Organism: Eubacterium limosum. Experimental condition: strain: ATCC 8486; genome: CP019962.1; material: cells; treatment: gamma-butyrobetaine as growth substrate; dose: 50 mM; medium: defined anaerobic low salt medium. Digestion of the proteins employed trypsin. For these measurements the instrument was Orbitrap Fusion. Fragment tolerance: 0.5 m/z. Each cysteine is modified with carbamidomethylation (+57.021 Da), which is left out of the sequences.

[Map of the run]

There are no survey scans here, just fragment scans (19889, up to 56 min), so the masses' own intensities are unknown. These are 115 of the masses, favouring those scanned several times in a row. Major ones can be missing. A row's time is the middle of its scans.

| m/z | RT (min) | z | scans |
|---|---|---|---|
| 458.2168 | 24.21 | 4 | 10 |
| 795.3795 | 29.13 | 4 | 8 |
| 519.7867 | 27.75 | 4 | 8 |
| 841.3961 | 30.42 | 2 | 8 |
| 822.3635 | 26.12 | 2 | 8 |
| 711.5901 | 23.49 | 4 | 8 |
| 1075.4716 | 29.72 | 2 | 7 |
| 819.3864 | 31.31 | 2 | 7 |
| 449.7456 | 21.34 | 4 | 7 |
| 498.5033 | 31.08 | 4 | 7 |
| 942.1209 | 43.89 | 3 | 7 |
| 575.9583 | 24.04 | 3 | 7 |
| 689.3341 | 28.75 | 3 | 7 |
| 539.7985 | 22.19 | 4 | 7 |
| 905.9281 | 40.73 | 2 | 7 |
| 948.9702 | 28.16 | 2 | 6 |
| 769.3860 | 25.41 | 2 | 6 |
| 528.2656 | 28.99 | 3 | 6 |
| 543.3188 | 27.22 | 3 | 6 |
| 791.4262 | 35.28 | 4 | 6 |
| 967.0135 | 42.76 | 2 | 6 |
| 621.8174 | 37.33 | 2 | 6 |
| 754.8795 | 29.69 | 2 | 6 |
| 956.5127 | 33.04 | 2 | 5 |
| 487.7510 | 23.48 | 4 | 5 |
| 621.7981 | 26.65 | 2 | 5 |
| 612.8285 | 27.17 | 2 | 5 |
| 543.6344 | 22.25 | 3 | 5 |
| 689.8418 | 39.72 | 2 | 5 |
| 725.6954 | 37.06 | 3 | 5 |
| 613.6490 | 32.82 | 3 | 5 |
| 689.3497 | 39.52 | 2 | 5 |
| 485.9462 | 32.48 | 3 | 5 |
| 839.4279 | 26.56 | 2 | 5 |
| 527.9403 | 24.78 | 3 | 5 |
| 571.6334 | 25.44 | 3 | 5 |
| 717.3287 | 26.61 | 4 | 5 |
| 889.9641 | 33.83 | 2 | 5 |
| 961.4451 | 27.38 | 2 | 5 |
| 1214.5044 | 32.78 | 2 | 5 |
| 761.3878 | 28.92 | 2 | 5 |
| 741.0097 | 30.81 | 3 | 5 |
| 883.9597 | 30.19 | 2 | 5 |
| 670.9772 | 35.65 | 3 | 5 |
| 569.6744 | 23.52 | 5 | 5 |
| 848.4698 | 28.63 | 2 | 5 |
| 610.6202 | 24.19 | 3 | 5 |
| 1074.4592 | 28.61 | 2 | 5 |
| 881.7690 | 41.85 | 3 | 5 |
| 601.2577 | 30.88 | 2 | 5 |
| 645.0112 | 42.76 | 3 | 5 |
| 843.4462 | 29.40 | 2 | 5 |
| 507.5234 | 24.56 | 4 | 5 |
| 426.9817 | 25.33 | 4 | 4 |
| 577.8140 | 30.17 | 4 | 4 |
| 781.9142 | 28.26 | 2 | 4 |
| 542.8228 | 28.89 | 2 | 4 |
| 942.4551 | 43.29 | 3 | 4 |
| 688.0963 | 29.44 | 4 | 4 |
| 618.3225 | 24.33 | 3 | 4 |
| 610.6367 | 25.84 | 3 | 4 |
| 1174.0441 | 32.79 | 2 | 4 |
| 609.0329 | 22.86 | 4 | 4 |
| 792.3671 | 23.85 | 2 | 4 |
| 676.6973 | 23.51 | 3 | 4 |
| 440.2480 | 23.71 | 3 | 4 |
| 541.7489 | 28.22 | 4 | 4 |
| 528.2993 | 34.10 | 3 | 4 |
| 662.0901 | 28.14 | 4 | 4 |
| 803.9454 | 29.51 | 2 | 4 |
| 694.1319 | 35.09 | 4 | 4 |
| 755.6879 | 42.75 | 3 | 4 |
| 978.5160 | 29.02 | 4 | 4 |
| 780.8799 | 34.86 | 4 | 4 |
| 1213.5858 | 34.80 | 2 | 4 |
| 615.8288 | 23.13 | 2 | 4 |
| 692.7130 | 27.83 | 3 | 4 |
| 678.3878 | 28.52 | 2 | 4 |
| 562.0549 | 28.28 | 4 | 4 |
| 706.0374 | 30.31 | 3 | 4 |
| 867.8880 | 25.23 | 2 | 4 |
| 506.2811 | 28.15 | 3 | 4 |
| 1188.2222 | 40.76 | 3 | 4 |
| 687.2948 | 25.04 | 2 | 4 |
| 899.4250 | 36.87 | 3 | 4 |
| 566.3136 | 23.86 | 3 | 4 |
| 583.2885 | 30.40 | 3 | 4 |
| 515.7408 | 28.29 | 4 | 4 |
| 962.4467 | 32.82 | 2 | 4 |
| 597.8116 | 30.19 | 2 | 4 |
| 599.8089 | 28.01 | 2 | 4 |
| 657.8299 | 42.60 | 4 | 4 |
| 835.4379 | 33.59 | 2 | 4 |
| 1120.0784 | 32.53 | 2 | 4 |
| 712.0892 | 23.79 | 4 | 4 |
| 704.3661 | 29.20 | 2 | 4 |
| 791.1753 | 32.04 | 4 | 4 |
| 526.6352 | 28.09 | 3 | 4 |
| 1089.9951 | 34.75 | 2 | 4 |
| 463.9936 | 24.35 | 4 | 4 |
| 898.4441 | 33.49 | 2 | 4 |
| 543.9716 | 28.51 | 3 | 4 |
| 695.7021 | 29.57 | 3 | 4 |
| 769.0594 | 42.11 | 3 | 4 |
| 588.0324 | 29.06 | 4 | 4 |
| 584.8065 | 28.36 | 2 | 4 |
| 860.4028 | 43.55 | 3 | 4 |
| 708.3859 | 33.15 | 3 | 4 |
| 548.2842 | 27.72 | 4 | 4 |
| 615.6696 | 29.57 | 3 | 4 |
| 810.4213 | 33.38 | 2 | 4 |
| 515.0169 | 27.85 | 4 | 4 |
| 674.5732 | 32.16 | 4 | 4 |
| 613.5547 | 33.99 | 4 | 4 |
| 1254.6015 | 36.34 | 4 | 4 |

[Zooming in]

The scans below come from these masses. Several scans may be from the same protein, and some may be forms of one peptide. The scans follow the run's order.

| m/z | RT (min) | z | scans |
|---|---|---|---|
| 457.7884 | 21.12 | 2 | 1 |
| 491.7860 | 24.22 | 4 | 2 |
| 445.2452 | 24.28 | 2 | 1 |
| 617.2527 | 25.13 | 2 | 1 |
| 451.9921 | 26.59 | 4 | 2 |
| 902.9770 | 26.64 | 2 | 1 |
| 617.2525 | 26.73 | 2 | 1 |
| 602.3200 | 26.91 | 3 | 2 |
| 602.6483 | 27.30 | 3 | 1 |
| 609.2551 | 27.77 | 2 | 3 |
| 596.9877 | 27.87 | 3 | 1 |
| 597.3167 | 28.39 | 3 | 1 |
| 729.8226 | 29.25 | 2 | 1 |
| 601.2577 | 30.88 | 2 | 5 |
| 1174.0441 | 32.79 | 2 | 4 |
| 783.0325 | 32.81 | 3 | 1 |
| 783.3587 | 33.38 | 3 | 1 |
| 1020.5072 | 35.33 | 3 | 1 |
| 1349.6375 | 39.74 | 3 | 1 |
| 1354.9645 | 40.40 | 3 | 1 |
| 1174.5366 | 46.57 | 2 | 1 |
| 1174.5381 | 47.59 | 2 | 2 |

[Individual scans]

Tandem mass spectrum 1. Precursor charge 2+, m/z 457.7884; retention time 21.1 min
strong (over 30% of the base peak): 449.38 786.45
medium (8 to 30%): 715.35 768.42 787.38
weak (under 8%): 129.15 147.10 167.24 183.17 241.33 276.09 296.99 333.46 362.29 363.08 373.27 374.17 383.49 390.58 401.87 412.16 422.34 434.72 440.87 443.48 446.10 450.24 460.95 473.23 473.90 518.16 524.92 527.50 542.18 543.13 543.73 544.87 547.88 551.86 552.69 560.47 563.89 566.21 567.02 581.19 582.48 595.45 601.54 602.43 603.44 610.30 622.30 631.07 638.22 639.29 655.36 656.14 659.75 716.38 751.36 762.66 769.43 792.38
Peptide call: KANVELIK (very strong, 99%)
Source protein: Trimethylamine methyltransferase (B2M23_02255, A0AAC9QRJ9)
Peak annotations: 147.10: y1+, 373.27: y3+, 374.17: y3+ iso1, 542.18: b5+, 543.13: b5+ iso1, 655.36: b6+, 715.35: y6+, 716.38: y6+ iso1, 751.36: b7-NH3+, 768.42: b7+, 786.45: y7+, 787.38: y7+ iso1

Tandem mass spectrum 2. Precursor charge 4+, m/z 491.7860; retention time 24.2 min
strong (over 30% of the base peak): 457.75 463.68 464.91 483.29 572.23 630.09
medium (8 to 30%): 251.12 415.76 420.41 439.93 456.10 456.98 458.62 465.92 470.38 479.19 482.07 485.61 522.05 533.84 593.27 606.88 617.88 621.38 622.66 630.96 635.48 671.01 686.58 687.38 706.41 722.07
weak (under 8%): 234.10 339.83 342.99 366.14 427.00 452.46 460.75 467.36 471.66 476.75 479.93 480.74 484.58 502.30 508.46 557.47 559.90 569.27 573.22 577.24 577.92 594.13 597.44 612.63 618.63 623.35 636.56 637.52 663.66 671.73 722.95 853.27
Peptide call: LHDGVAISEKKANVELIK (very strong, 99%)
Source protein: Trimethylamine methyltransferase (B2M23_02255, A0AAC9QRJ9)
Peak annotations: 251.12: b2+, 366.14: b3+, 420.41: y11+++, 457.75: y8++, 502.30: y4+, 522.05: y9++ or b5+, 533.84: y15+++, 572.23: y16+++, 593.27: b6+, 594.13: b6+ iso1, 606.88: b17+++, 617.88: y17+++, 630.09: y11++, 686.58: y12++, 706.41: b7+, 722.07: y13++

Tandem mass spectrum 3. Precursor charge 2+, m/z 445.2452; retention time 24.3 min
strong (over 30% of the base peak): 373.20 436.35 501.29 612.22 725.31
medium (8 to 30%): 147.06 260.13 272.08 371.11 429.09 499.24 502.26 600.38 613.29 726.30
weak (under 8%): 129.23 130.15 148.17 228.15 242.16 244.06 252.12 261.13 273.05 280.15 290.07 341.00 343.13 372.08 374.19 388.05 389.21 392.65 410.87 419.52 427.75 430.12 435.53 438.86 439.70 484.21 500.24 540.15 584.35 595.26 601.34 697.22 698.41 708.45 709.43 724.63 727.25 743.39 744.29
Peptide call: ECVQLIK (very strong, 99%)
Source protein: Trimethylamine methyltransferase (B2M23_02255, A0AAC9QRJ9)
Peak annotations: 147.06: y1+, 260.13: y2+, 272.08: b2-H2O+, 290.07: b2+, 371.11: b3-H2O+, 372.08: b3-H2O+ iso1, 373.20: y3+, 374.19: y3+ iso1, 436.35: precursor-H2O++, 484.21: y4-NH3+, 499.24: b4-H2O+, 501.29: y4+, 502.26: y4+ iso1, 600.38: y5+, 601.34: y5+ iso1, 612.22: b5-H2O+, 613.29: b5-H2O+ iso1, 725.31: b6-H2O+

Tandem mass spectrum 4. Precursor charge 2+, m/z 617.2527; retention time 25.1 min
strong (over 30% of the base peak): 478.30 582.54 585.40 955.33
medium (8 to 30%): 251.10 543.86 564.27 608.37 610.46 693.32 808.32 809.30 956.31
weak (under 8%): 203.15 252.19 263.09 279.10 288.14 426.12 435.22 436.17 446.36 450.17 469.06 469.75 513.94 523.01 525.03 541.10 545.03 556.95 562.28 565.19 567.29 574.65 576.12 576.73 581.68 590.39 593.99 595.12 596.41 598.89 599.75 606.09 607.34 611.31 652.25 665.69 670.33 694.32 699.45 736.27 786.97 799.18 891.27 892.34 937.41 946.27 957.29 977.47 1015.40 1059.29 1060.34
Peptide call: FMM[Oxidation]DEEM[Oxidation]LR (very strong, 99%)
Source protein: Trimethylamine methyltransferase (B2M23_02255, A0AAC9QRJ9)
Peak annotations: 251.10: a2+, 279.10: b2+, 288.14: y2+, 426.12: b3+, 435.22: y3+, 436.17: y3+ iso1, 478.30: y7++, 541.10: b4+, 543.86: y8++, 564.27: y4+, 565.19: y4+ iso1, 608.37: precursor-H2O++, 670.33: b5+, 693.32: y5+, 694.32: y5+ iso1, 808.32: y6+, 809.30: y6+ iso1, 946.27: b7+, 955.33: y7+, 956.31: y7+ iso1, 1059.29: b8+, 1060.34: b8+ iso1

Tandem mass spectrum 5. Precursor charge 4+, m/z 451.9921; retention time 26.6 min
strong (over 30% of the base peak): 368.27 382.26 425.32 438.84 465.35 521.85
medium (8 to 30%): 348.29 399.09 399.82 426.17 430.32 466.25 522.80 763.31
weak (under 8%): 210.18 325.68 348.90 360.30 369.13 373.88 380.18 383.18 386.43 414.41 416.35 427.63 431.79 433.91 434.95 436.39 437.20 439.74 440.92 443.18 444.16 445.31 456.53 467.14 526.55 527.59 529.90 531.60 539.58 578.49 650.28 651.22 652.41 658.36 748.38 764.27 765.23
Peptide call: KPM[Oxidation]YNILGITPHNYK (very strong, 99%)
Source protein: Trimethylamine methyltransferase (B2M23_02255, A0AAC9QRJ9)
Peak annotations: 348.29: y9+++, 382.26: b6++, 438.84: b7++, 465.35: y8++, 521.85: y9++, 578.49: y10++, 650.28: b5+, 651.22: b5+ iso1, 658.36: y5+, 763.31: b6+, 764.27: b6+ iso1

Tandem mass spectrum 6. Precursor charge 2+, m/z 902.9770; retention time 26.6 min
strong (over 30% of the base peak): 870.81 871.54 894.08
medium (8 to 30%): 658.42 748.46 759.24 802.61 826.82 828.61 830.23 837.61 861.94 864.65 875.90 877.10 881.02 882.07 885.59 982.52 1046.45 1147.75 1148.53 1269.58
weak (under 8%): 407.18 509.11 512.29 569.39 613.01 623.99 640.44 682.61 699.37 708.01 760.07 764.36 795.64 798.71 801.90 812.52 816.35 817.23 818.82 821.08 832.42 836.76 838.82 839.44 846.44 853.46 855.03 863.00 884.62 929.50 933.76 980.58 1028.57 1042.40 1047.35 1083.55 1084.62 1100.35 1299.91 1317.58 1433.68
Peptide call: KPM[Oxidation]YNILGITPHNYK (very strong, 99%)
Source protein: Trimethylamine methyltransferase (B2M23_02255, A0AAC9QRJ9)
Peak annotations: 407.18: y3-NH3+, 658.42: y5+, 748.46: b13++, 759.24: y6+, 760.07: y6+ iso1, 894.08: precursor-H2O++, 929.50: y8+, 1028.57: b9-H2O+, 1042.40: y9+, 1046.45: b9+, 1047.35: b9+ iso1, 1269.58: y11+

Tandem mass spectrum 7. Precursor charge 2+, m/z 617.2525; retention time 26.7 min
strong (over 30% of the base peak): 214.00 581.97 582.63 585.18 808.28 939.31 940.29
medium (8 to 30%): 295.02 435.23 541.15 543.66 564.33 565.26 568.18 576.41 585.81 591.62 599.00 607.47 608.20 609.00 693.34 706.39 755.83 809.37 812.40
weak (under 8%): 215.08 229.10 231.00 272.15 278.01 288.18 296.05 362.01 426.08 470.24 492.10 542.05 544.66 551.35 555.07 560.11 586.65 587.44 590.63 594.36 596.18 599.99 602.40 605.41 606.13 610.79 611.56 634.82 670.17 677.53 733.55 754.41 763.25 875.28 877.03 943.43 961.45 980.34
Same precursor as scan 4, but 2 min later. A modification may sit on another residue here, which would move the fragments between the two sites. Shared peaks include that scan's b4+, b5+, y2+, y3+, y4+, y5+, y6+ and y8++.
Peptide call: FM[Oxidation]MDEEM[Oxidation]LR (very strong, 99%)
Source protein: Trimethylamine methyltransferase (B2M23_02255, A0AAC9QRJ9)
Peak annotations: 288.18: y2+, 295.02: b2+, 426.08: b3+, 435.23: y3+, 470.24: y7++, 541.15: b4+, 543.66: y8++, 564.33: y4+, 565.26: y4+ iso1, 608.20: precursor-H2O++, 670.17: b5+, 693.34: y5+, 808.28: y6+, 809.37: y6+ iso1, 939.31: y7+, 940.29: y7+ iso1

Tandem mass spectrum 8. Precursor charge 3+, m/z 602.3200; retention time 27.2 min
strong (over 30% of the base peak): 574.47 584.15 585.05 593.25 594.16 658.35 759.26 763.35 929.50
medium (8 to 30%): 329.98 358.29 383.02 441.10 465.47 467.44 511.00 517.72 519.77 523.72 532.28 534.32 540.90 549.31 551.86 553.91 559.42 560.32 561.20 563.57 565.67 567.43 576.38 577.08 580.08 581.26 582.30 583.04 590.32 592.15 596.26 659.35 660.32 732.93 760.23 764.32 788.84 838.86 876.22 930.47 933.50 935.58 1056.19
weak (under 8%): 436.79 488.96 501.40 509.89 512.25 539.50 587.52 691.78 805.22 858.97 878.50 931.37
The same neutral mass as scan 5, at another charge. Shared peaks include that scan's b6+, y5+ and y8++.
Peptide call: KPM[Oxidation]YNILGITPHNYK (very strong, 99%)
Source protein: Trimethylamine methyltransferase (B2M23_02255, A0AAC9QRJ9)
Peak annotations: 436.79: y7++, 465.47: y8++, 467.44: b8++, 523.72: b9++, 561.20: y4+, 574.47: b10++, 658.35: y5+, 659.35: y5+ iso1, 759.26: y6+, 760.23: y6+ iso1, 763.35: b6+, 764.32: b6+ iso1, 838.86: y14++, 929.50: y8+, 930.47: y8+ iso1, 933.50: b8+

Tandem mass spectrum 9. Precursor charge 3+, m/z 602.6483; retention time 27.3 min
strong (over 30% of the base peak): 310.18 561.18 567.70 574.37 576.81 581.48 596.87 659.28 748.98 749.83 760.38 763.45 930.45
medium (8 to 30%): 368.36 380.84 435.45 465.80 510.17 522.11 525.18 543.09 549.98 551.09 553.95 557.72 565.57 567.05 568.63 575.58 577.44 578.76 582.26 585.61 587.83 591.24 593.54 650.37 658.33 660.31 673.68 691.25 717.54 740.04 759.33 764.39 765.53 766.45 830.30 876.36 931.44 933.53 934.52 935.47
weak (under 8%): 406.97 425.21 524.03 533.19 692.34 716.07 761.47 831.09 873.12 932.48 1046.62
Compared with scan 5, the neutral mass is about 0.98 Da heavier. Shared peaks include that scan's b5+, b6+, y8++ and y10++.
Peptide call: KPM[Oxidation]YNILGITPHN[Deamidated]YK (very strong, 98%)
Source protein: Trimethylamine methyltransferase (B2M23_02255, A0AAC9QRJ9)
Peak annotations: 310.18: y2+, 425.21: y3+, 465.80: y8++, 524.03: b9++, 574.37: b10++, 578.76: y10++, 596.87: precursor-H2O+++, 650.37: b5+, 659.28: y5+, 660.31: y5+ iso1, 717.54: y12++, 740.04: b13-H2O++, 748.98: b13++, 760.38: y6+, 761.47: y6+ iso1, 763.45: b6+, 764.39: b6+ iso1, 930.45: y8+, 931.44: y8+ iso1, 933.53: b8+, 1046.62: b9+

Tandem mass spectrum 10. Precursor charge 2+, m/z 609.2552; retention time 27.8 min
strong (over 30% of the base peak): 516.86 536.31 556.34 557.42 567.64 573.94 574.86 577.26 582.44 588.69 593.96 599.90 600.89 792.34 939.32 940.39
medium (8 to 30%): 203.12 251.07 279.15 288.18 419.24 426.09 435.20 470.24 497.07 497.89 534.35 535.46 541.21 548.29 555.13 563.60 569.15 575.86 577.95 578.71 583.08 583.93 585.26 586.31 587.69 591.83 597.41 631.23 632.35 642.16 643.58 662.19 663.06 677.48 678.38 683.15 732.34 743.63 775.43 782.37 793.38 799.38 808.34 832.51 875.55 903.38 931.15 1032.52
Relative to scan 7, this peptide measures about 15.99 Da lighter. The peaks in common include scan 7's b3+, b4+, y2+, y7+ and y7++. Moved by the same mass: scan 7's b2+ to 279.15, y3+ to 419.24, y4+ to 548.29, y5+ to 677.48, y6+ to 792.34.
Peptide call: FMM[Oxidation]DEEMLR (very strong, 99%)
Source protein: Trimethylamine methyltransferase (B2M23_02255, A0AAC9QRJ9)
Peak annotations: 251.07: a2+, 279.15: b2+, 288.18: y2+, 419.24: y3+, 426.09: b3+, 470.24: y7++, 541.21: b4+, 548.29: y4+, 599.90: precursor-H2O++, 677.48: y5+, 792.34: y6+, 793.38: y6+ iso1, 799.38: b6+, 939.32: y7+, 940.39: y7+ iso1

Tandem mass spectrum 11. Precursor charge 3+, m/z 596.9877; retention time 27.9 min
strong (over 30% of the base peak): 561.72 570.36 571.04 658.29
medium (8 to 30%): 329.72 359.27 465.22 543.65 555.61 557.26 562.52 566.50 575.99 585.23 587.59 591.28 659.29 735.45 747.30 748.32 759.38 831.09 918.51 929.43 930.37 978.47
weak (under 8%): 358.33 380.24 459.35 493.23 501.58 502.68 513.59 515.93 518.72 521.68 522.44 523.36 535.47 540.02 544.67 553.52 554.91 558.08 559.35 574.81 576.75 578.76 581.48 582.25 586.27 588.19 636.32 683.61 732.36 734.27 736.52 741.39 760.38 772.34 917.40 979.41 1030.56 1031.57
Against scan 8, the neutral mass is about 16.00 Da lighter. Recurring here: that scan's y5+, y6+, y8+ and y8++. Shifted by that mass, divided by the ion's charge: scan 8's b6+ to 747.30, b8+ to 917.40, b8++ to 459.35, b10++ to 566.50, y14++ to 831.09.
Peptide call: KPMYNILGITPHNYK (very strong, 99%)
Source protein: Trimethylamine methyltransferase (B2M23_02255, A0AAC9QRJ9)
Peak annotations: 329.72: y5++, 459.35: b8++, 465.22: y8++, 557.26: b10-H2O++, 566.50: b10++, 591.28: precursor-H2O+++, 658.29: y5+, 659.29: y5+ iso1, 741.39: y6-H2O+, 747.30: b6+, 748.32: b6+ iso1, 759.38: y6+, 760.38: y6+ iso1, 831.09: y14++, 917.40: b8+, 929.43: y8+, 930.37: y8+ iso1, 1030.56: b9+

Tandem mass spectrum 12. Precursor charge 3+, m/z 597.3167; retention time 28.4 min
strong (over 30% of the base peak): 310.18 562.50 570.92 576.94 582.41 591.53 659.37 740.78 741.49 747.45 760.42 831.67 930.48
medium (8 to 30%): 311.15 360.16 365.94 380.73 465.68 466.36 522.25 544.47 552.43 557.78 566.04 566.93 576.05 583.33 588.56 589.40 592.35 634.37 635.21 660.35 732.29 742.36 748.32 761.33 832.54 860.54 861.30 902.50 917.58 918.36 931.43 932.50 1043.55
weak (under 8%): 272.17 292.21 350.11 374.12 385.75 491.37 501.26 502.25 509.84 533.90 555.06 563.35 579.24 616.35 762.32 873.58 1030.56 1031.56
Relative to scan 11, this peptide measures about 0.99 Da heavier. Shared peaks include scan 11's b6+, b8+, b9+ and y8++.
Peptide call: KPMYNILGITPHN[Deamidated]YK (very strong, 98%)
Source protein: Trimethylamine methyltransferase (B2M23_02255, A0AAC9QRJ9)
Peak annotations: 310.18: y2+, 465.68: y8++, 562.50: y4+, 563.35: y4+ iso1, 591.53: precursor-H2O+++, 616.35: b5-H2O+, 634.37: b5+, 635.21: b5+ iso1, 659.37: y5+, 660.35: y5+ iso1, 740.78: b13++, 747.45: b6+, 748.32: b6+ iso1, 760.42: y6+, 761.33: y6+ iso1, 831.67: y14++, 860.54: b7+, 873.58: y7+, 917.58: b8+, 930.48: y8+, 931.43: y8+ iso1, 1030.56: b9+, 1043.55: y9+

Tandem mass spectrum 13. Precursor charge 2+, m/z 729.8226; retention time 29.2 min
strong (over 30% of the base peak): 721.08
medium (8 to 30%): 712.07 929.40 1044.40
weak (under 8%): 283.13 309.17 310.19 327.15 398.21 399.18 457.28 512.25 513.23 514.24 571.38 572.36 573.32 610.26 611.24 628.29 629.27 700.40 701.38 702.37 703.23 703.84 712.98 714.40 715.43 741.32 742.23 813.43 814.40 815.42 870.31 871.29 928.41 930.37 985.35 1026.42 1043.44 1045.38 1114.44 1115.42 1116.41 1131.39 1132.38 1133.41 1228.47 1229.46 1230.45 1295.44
Peptide call: QTN[Deamidated]ADDLENFYK (moderate, 70%) / QTNADDLEN[Deamidated]FYK (very weak, 10%)
The site of the modification is ambiguous.
Source protein: Trimethylamine methyltransferase (B2M23_02255, A0AAC9QRJ9)
Peak annotations under the best match: 310.19: y2+, 327.15: b3-H2O+, 398.21: b4-H2O+, 457.28: y3+, 513.23: b5-H2O+, 571.38: y4+, 628.29: b6-H2O+, 700.40: y5+, 721.08: precursor-H2O++, 741.32: b7-H2O+, 813.43: y6+, 870.31: b8-H2O+, 928.41: y7+, 1043.44: y8+, 1114.44: y9+, 1131.39: b10-H2O+, 1132.38: b10-NH3+, 1133.41: b10-NH3+ iso1, 1229.46: y10+, 1230.45: y10+ iso1

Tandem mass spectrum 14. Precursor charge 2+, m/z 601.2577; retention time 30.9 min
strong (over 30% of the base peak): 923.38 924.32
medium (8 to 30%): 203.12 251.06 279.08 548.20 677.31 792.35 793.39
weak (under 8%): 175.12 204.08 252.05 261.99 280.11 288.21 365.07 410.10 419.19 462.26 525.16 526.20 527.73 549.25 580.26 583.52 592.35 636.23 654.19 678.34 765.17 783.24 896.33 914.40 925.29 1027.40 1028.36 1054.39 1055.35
Relative to scan 10, the neutral mass is about 15.99 Da lighter. Recurring here: that scan's b2+, y2+, y3+, y4+, y5+ and y6+. Shifted by that mass, divided by the ion's charge: that scan's b3+ to 410.10, b4+ to 525.16, b6+ to 783.24, y7+ to 923.38, y7++ to 462.26.
Peptide call: FMMDEEMLR (very strong, 99%)
Source protein: Trimethylamine methyltransferase (B2M23_02255, A0AAC9QRJ9)
Peak annotations: 175.12: y1+, 251.06: a2+, 279.08: b2+, 288.21: y2+, 410.10: b3+, 419.19: y3+, 462.26: y7++, 525.16: b4+, 526.20: b4+ iso1, 527.73: y8++, 548.20: y4+, 549.25: y4+ iso1, 592.35: precursor-H2O++, 636.23: b5-H2O+, 654.19: b5+, 677.31: y5+, 678.34: y5+ iso1, 783.24: b6+, 792.35: y6+, 793.39: y6+ iso1, 923.38: y7+, 924.32: y7+ iso1, 1027.40: b8+, 1028.36: b8+ iso1, 1054.39: y8+, 1055.35: y8+ iso1

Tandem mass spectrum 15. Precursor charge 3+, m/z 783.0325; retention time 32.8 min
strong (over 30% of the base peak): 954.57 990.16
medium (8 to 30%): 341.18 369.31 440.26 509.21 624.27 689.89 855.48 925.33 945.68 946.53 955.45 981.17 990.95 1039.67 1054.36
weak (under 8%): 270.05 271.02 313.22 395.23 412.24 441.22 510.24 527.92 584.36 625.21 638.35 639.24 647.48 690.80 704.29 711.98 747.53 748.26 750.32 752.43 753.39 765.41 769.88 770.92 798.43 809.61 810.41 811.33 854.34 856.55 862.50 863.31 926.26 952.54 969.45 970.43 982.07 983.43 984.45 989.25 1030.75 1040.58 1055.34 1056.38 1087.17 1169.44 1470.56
Peptide call: GLVVAPTNGCPNLEDWDGNYR (very strong, 99%)
Source protein: Trimethylamine methyltransferase (B2M23_02255, A0AAC9QRJ9)
Peak annotations: 270.05: b3+, 341.18: a4+, 369.31: b4+, 412.24: a5+, 440.26: b5+, 441.22: b5+ iso1, 509.21: y4+, 510.24: y4+ iso1, 624.27: y5+, 625.21: y5+ iso1, 638.35: b7+, 647.48: b13++, 689.89: y11++, 711.98: b14++, 752.43: b8+, 798.43: y13++, 810.41: y6+, 811.33: y6+ iso1, 855.48: y14++, 862.50: b16++, 925.33: y7+, 926.26: y7+ iso1, 945.68: y16-H2O++ or y16-NH3++, 954.57: y16++, 969.45: b10+, 970.43: b10+ iso1, 981.17: y17-H2O++, 990.16: y17++, 1039.67: y18++, 1054.36: y8+, 1055.34: y8+ iso1, 1087.17: b20++

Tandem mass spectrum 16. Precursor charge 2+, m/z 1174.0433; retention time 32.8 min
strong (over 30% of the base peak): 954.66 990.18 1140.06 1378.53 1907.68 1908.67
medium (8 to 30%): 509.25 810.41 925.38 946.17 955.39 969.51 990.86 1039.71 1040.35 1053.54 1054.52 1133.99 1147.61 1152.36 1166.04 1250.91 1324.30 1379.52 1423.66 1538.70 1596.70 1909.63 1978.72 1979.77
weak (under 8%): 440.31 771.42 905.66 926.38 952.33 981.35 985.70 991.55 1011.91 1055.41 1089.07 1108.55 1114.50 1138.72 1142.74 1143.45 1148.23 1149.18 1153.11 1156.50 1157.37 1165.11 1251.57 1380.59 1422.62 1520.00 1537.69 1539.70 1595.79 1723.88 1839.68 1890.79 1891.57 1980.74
Same neutral mass as scan 15, in a different charge state and at about the same time. Recurring here: that scan's b5+, b10+, y4+, y6+, y7+, y16++, y17++ and y18++.
Peptide call: GLVVAPTNGCPNLEDWDGNYR (very strong, 99%)
Source protein: Trimethylamine methyltransferase (B2M23_02255, A0AAC9QRJ9)
Peak annotations: 440.31: b5+, 509.25: y4+, 810.41: y6+, 925.38: y7+, 926.38: y7+ iso1, 952.33: b10-NH3+, 954.66: y16++, 969.51: b10+, 990.18: y17++, 1039.71: y18++, 1089.07: y19++, 1165.11: precursor-H2O++, 1378.53: y11+, 1379.52: y11+ iso1, 1422.62: b14+, 1537.69: b15+, 1538.70: y12+, 1539.70: y12+ iso1, 1595.79: y13+, 1723.88: b16+, 1890.79: y16-NH3+, 1907.68: y16+, 1908.67: y16+ iso1, 1978.72: y17+, 1979.77: y17+ iso1

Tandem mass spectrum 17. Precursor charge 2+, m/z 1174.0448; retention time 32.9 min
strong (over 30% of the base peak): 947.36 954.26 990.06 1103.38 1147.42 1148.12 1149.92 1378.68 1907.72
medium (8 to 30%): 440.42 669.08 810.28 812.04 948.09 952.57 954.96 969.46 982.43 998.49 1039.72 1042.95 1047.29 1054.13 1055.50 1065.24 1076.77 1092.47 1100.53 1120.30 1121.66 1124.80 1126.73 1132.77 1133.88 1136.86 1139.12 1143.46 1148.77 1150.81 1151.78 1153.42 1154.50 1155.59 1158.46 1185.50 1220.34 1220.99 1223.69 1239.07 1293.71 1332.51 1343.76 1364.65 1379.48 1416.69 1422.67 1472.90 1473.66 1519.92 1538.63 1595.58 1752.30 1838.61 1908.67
Same neutral mass as scan 15, in a different charge state and at about the same time. Recurring here: scan 15's b5+, b10+, y6+, y8+, y16++, y17++ and y18++.
Peptide call: GLVVAPTNGCPNLEDWDGNYR (very strong, 99%)
Source protein: Trimethylamine methyltransferase (B2M23_02255, A0AAC9QRJ9)
Peak annotations: 440.42: b5+, 810.28: y6+, 954.26: y16++, 969.46: b10+, 990.06: y17++, 1039.72: y18++, 1054.13: y8+, 1293.71: b13+, 1378.68: y11+, 1379.48: y11+ iso1, 1422.67: b14+, 1538.63: y12+, 1595.58: y13+, 1838.61: b17+, 1907.72: y16+, 1908.67: y16+ iso1

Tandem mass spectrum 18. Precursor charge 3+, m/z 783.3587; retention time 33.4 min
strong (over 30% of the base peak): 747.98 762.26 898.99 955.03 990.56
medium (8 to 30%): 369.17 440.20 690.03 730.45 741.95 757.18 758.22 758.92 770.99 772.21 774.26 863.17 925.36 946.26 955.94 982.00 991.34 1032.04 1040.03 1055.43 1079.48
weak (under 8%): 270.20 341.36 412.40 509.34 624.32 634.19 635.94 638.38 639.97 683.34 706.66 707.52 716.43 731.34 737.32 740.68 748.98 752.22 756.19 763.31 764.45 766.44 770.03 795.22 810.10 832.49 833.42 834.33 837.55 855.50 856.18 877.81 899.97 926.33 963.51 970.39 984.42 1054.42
Relative to scan 15, this peptide measures about 0.98 Da heavier. Shared peaks include scan 15's b7+, y5+, y7+, y8+, y11++, y16++, y17++ and y18++.
Peptide call: GLVVAPTN[Deamidated]GCPNLEDWDGNYR (strong, 85%) / GLVVAPTNGCPN[Deamidated]LEDWDGNYR (very weak, 5%)
The site of the modification is ambiguous.
Source protein: Trimethylamine methyltransferase (B2M23_02255, A0AAC9QRJ9)
Peak annotations under the best match: 270.20: b3+, 369.17: b4+, 440.20: b5+, 624.32: y5+, 638.38: b7+, 690.03: y11++, 863.17: b16++, 925.36: y7+, 926.33: y7+ iso1, 955.03: y16++, 970.39: b10+, 990.56: y17++, 1040.03: y18++, 1054.42: y8+

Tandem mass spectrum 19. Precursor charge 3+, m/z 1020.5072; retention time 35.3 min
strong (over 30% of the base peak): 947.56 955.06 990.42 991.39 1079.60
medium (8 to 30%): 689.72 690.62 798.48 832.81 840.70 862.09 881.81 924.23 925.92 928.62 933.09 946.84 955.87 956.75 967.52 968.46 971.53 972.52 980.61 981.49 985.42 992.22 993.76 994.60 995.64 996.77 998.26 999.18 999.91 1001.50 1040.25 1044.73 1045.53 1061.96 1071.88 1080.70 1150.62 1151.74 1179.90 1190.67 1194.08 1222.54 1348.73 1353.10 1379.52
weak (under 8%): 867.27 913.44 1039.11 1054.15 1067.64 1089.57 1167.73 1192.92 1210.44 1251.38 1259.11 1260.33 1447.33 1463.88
Peptide call: unknown

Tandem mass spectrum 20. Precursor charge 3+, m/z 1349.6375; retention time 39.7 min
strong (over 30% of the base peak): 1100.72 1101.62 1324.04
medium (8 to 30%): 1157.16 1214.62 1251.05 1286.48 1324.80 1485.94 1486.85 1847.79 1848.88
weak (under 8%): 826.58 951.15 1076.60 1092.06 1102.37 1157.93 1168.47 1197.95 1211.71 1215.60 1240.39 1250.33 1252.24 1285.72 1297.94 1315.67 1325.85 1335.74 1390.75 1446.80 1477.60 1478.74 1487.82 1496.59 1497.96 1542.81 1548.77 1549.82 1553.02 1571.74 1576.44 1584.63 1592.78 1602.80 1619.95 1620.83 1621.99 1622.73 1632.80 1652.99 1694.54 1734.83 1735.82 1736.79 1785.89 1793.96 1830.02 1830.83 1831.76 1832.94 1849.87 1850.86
Peptide call: IINTSDVYGISSQVAADIPGFENCPTESALAQM[Oxidation]AMMAK (weak, 45%) / IINTSDVYGISSQVAADIPGFENCPTESALAQMAM[Oxidation]MAK (very weak, 35%) / IINTSDVYGISSQVAADIPGFENCPTESALAQMAMM[Oxidation]AK (very weak, 10%)
The site of the modification is ambiguous.
Source protein: Trimethylamine methyltransferase (B2M23_02255, A0AAC9QRJ9)
Peak annotations under the best match: 1076.60: b10+, 1100.72: y20++, 1157.16: y21++, 1168.47: y11+, 1214.62: y22++, 1485.94: y28++, 1542.81: y29++, 1548.77: b15+, 1549.82: b15+ iso1, 1734.83: b17+, 1735.82: b17+ iso1, 1830.83: b18-NH3+, 1831.76: b18-NH3+ iso1, 1847.79: b18+, 1848.88: b18+ iso1

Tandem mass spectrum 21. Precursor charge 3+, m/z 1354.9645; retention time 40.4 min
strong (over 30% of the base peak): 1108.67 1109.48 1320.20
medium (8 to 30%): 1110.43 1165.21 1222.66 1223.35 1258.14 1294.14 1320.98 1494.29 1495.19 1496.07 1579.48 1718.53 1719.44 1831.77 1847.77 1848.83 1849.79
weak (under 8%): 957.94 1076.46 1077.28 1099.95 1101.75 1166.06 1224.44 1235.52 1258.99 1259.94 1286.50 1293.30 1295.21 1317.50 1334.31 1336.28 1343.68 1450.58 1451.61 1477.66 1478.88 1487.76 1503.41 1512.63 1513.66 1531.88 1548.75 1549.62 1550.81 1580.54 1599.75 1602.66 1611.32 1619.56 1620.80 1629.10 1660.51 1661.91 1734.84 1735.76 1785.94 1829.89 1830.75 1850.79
Peptide call: IINTSDVYGISSQVAADIPGFENCPTESALAQM[Oxidation]AMM[Oxidation]AK (weak, 40%) / IINTSDVYGISSQVAADIPGFENCPTESALAQMAM[Oxidation]M[Oxidation]AK (very weak, 30%) / IINTSDVYGISSQVAADIPGFENCPTESALAQM[Oxidation]AM[Oxidation]MAK (very weak, 15%)
The site of the modification is ambiguous.
Source protein: Trimethylamine methyltransferase (B2M23_02255, A0AAC9QRJ9)
Peak annotations under the best match: 1076.46: b10+, 1077.28: b10+ iso1, 1108.67: y20++, 1165.21: y21++, 1222.66: y22++, 1258.14: y23++, 1450.58: y27++, 1477.66: b14+, 1494.29: y28++, 1548.75: b15+, 1579.48: y30++, 1611.32: b31++, 1619.56: b16+, 1734.84: b17+, 1735.76: b17+ iso1, 1829.89: b18-H2O+, 1830.75: b18-NH3+, 1831.77: b18-NH3+ iso1, 1847.77: b18+, 1848.83: b18+ iso1

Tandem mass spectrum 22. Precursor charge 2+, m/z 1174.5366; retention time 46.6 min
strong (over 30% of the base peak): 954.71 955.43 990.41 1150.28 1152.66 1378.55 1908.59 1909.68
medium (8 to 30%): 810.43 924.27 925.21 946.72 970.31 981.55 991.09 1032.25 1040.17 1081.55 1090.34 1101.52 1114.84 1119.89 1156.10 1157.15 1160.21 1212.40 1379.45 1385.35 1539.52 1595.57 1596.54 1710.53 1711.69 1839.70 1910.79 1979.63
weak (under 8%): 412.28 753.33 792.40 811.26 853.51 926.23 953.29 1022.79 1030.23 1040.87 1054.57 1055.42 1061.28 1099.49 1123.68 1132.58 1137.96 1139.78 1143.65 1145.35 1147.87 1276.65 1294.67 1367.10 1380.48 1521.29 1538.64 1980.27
The same neutral mass as scan 18, at another charge, but 13 min later. Recurring here: scan 18's b10+, y7+, y8+, y16++, y17++ and y18++.
Peptide call: GLVVAPTN[Deamidated]GCPNLEDWDGNYR (strong, 95%)
Source protein: Trimethylamine methyltransferase (B2M23_02255, A0AAC9QRJ9)
Peak annotations: 412.28: a5+, 753.33: b8+, 810.43: b9+ or y6+, 925.21: y7+, 926.23: y7+ iso1, 953.29: b10-NH3+, 954.71: y16++, 970.31: b10+, 981.55: y17-H2O++, 990.41: y17++, 1040.17: y18++, 1054.57: y8+, 1276.65: b13-H2O+, 1294.67: b13+, 1378.55: y11+, 1379.45: y11+ iso1, 1595.57: y13+, 1596.54: y13+ iso1, 1710.53: y14+, 1839.70: b17+, 1908.59: y16+, 1909.68: y16+ iso1, 1979.63: y17+

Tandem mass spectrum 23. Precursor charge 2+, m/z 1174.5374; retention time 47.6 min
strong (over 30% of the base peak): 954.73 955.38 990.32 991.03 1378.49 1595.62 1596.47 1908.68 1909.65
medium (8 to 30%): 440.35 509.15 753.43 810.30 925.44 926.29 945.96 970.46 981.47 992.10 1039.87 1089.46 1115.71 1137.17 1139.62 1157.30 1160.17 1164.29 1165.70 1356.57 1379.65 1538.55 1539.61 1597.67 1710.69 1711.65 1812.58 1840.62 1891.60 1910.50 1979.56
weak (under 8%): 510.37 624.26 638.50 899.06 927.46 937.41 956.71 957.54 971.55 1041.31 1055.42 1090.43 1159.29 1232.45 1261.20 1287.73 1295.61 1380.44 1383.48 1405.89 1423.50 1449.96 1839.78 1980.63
Same precursor as scan 22. The peaks in common include that scan's y7+, y11+, y13+, y14+, y16+, y17+, y17++ and y18++.
Peptide call: GLVVAPTN[Deamidated]GCPNLEDWDGNYR (very strong, 98%)
Source protein: Trimethylamine methyltransferase (B2M23_02255, A0AAC9QRJ9)
Peak annotations: 440.35: b5+, 509.15: y4+, 624.26: y5+, 638.50: b7+, 753.43: b8+, 810.30: y6+ or b9+, 925.44: y7+, 926.29: y7+ iso1, 945.96: y16-H2O++, 955.38: y16++, 970.46: b10+, 971.55: b10+ iso1, 981.47: y17-H2O++, 990.32: y17++, 1039.87: y18++, 1089.46: y19++, 1137.17: y20-H2O++, 1165.70: precursor-H2O++, 1378.49: y11+, 1379.65: y11+ iso1, 1423.50: b14+, 1538.55: y12+ or b15+, 1595.62: y13+, 1596.47: y13+ iso1, 1710.69: y14+, 1711.65: y14+ iso1, 1839.78: b17+, 1891.60: y16-NH3+, 1908.68: y16+, 1909.65: y16+ iso1, 1979.56: y17+, 1980.63: y17+ iso1

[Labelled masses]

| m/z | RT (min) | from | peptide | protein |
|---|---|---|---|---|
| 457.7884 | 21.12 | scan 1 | KANVELIK | Trimethylamine methyltransferase (A0AAC9QRJ9) |
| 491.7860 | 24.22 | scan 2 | LHDGVAISEKKANVELIK | Trimethylamine methyltransferase (A0AAC9QRJ9) |
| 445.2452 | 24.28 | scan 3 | ECVQLIK | Trimethylamine methyltransferase (A0AAC9QRJ9) |
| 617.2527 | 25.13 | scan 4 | FMM[Oxidation]DEEM[Oxidation]LR | Trimethylamine methyltransferase (A0AAC9QRJ9) |
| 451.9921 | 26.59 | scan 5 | KPM[Oxidation]YNILGITPHNYK | Trimethylamine methyltransferase (A0AAC9QRJ9) |
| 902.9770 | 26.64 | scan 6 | KPM[Oxidation]YNILGITPHNYK | Trimethylamine methyltransferase (A0AAC9QRJ9) |
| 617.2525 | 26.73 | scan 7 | FM[Oxidation]MDEEM[Oxidation]LR | Trimethylamine methyltransferase (A0AAC9QRJ9) |
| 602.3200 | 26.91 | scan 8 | KPM[Oxidation]YNILGITPHNYK | Trimethylamine methyltransferase (A0AAC9QRJ9) |
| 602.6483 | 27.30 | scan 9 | KPM[Oxidation]YNILGITPHN[Deamidated]YK | Trimethylamine methyltransferase (A0AAC9QRJ9) |
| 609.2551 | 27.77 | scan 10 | FMM[Oxidation]DEEMLR | Trimethylamine methyltransferase (A0AAC9QRJ9) |
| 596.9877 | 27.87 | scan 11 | KPMYNILGITPHNYK | Trimethylamine methyltransferase (A0AAC9QRJ9) |
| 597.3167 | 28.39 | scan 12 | KPMYNILGITPHN[Deamidated]YK | Trimethylamine methyltransferase (A0AAC9QRJ9) |
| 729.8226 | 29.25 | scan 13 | QTN[Deamidated]ADDLENFYK (site uncertain) | Trimethylamine methyltransferase (A0AAC9QRJ9) |
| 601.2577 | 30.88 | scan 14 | FMMDEEMLR | Trimethylamine methyltransferase (A0AAC9QRJ9) |
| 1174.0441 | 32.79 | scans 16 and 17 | GLVVAPTNGCPNLEDWDGNYR | Trimethylamine methyltransferase (A0AAC9QRJ9) |
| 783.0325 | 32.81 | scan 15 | GLVVAPTNGCPNLEDWDGNYR | Trimethylamine methyltransferase (A0AAC9QRJ9) |
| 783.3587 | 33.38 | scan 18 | GLVVAPTN[Deamidated]GCPNLEDWDGNYR (site uncertain) | Trimethylamine methyltransferase (A0AAC9QRJ9) |
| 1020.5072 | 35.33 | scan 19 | not assigned | - |
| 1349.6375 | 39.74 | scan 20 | IINTSDVYGISSQVAADIPGFENCPTESALAQM[Oxidation]AMMAK (site uncertain) | Trimethylamine methyltransferase (A0AAC9QRJ9) |
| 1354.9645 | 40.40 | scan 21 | IINTSDVYGISSQVAADIPGFENCPTESALAQM[Oxidation]AMM[Oxidation]AK (site uncertain) | Trimethylamine methyltransferase (A0AAC9QRJ9) |
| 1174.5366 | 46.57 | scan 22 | GLVVAPTN[Deamidated]GCPNLEDWDGNYR | Trimethylamine methyltransferase (A0AAC9QRJ9) |
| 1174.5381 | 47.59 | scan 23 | GLVVAPTN[Deamidated]GCPNLEDWDGNYR | Trimethylamine methyltransferase (A0AAC9QRJ9) |

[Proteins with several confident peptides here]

- Scans 1, 2, 3, 4, 5, 6, 7, 8, 9, 10, 11, 12, 13, 14, 15, 16, 17, 18, 20, 21, 22 and 23: 8 peptides of Trimethylamine methyltransferase (B2M23_02255, A0AAC9QRJ9). These scans cover residues 89-159, 163-177, 187-193, 371-379 and 384-401 of its 484 residues.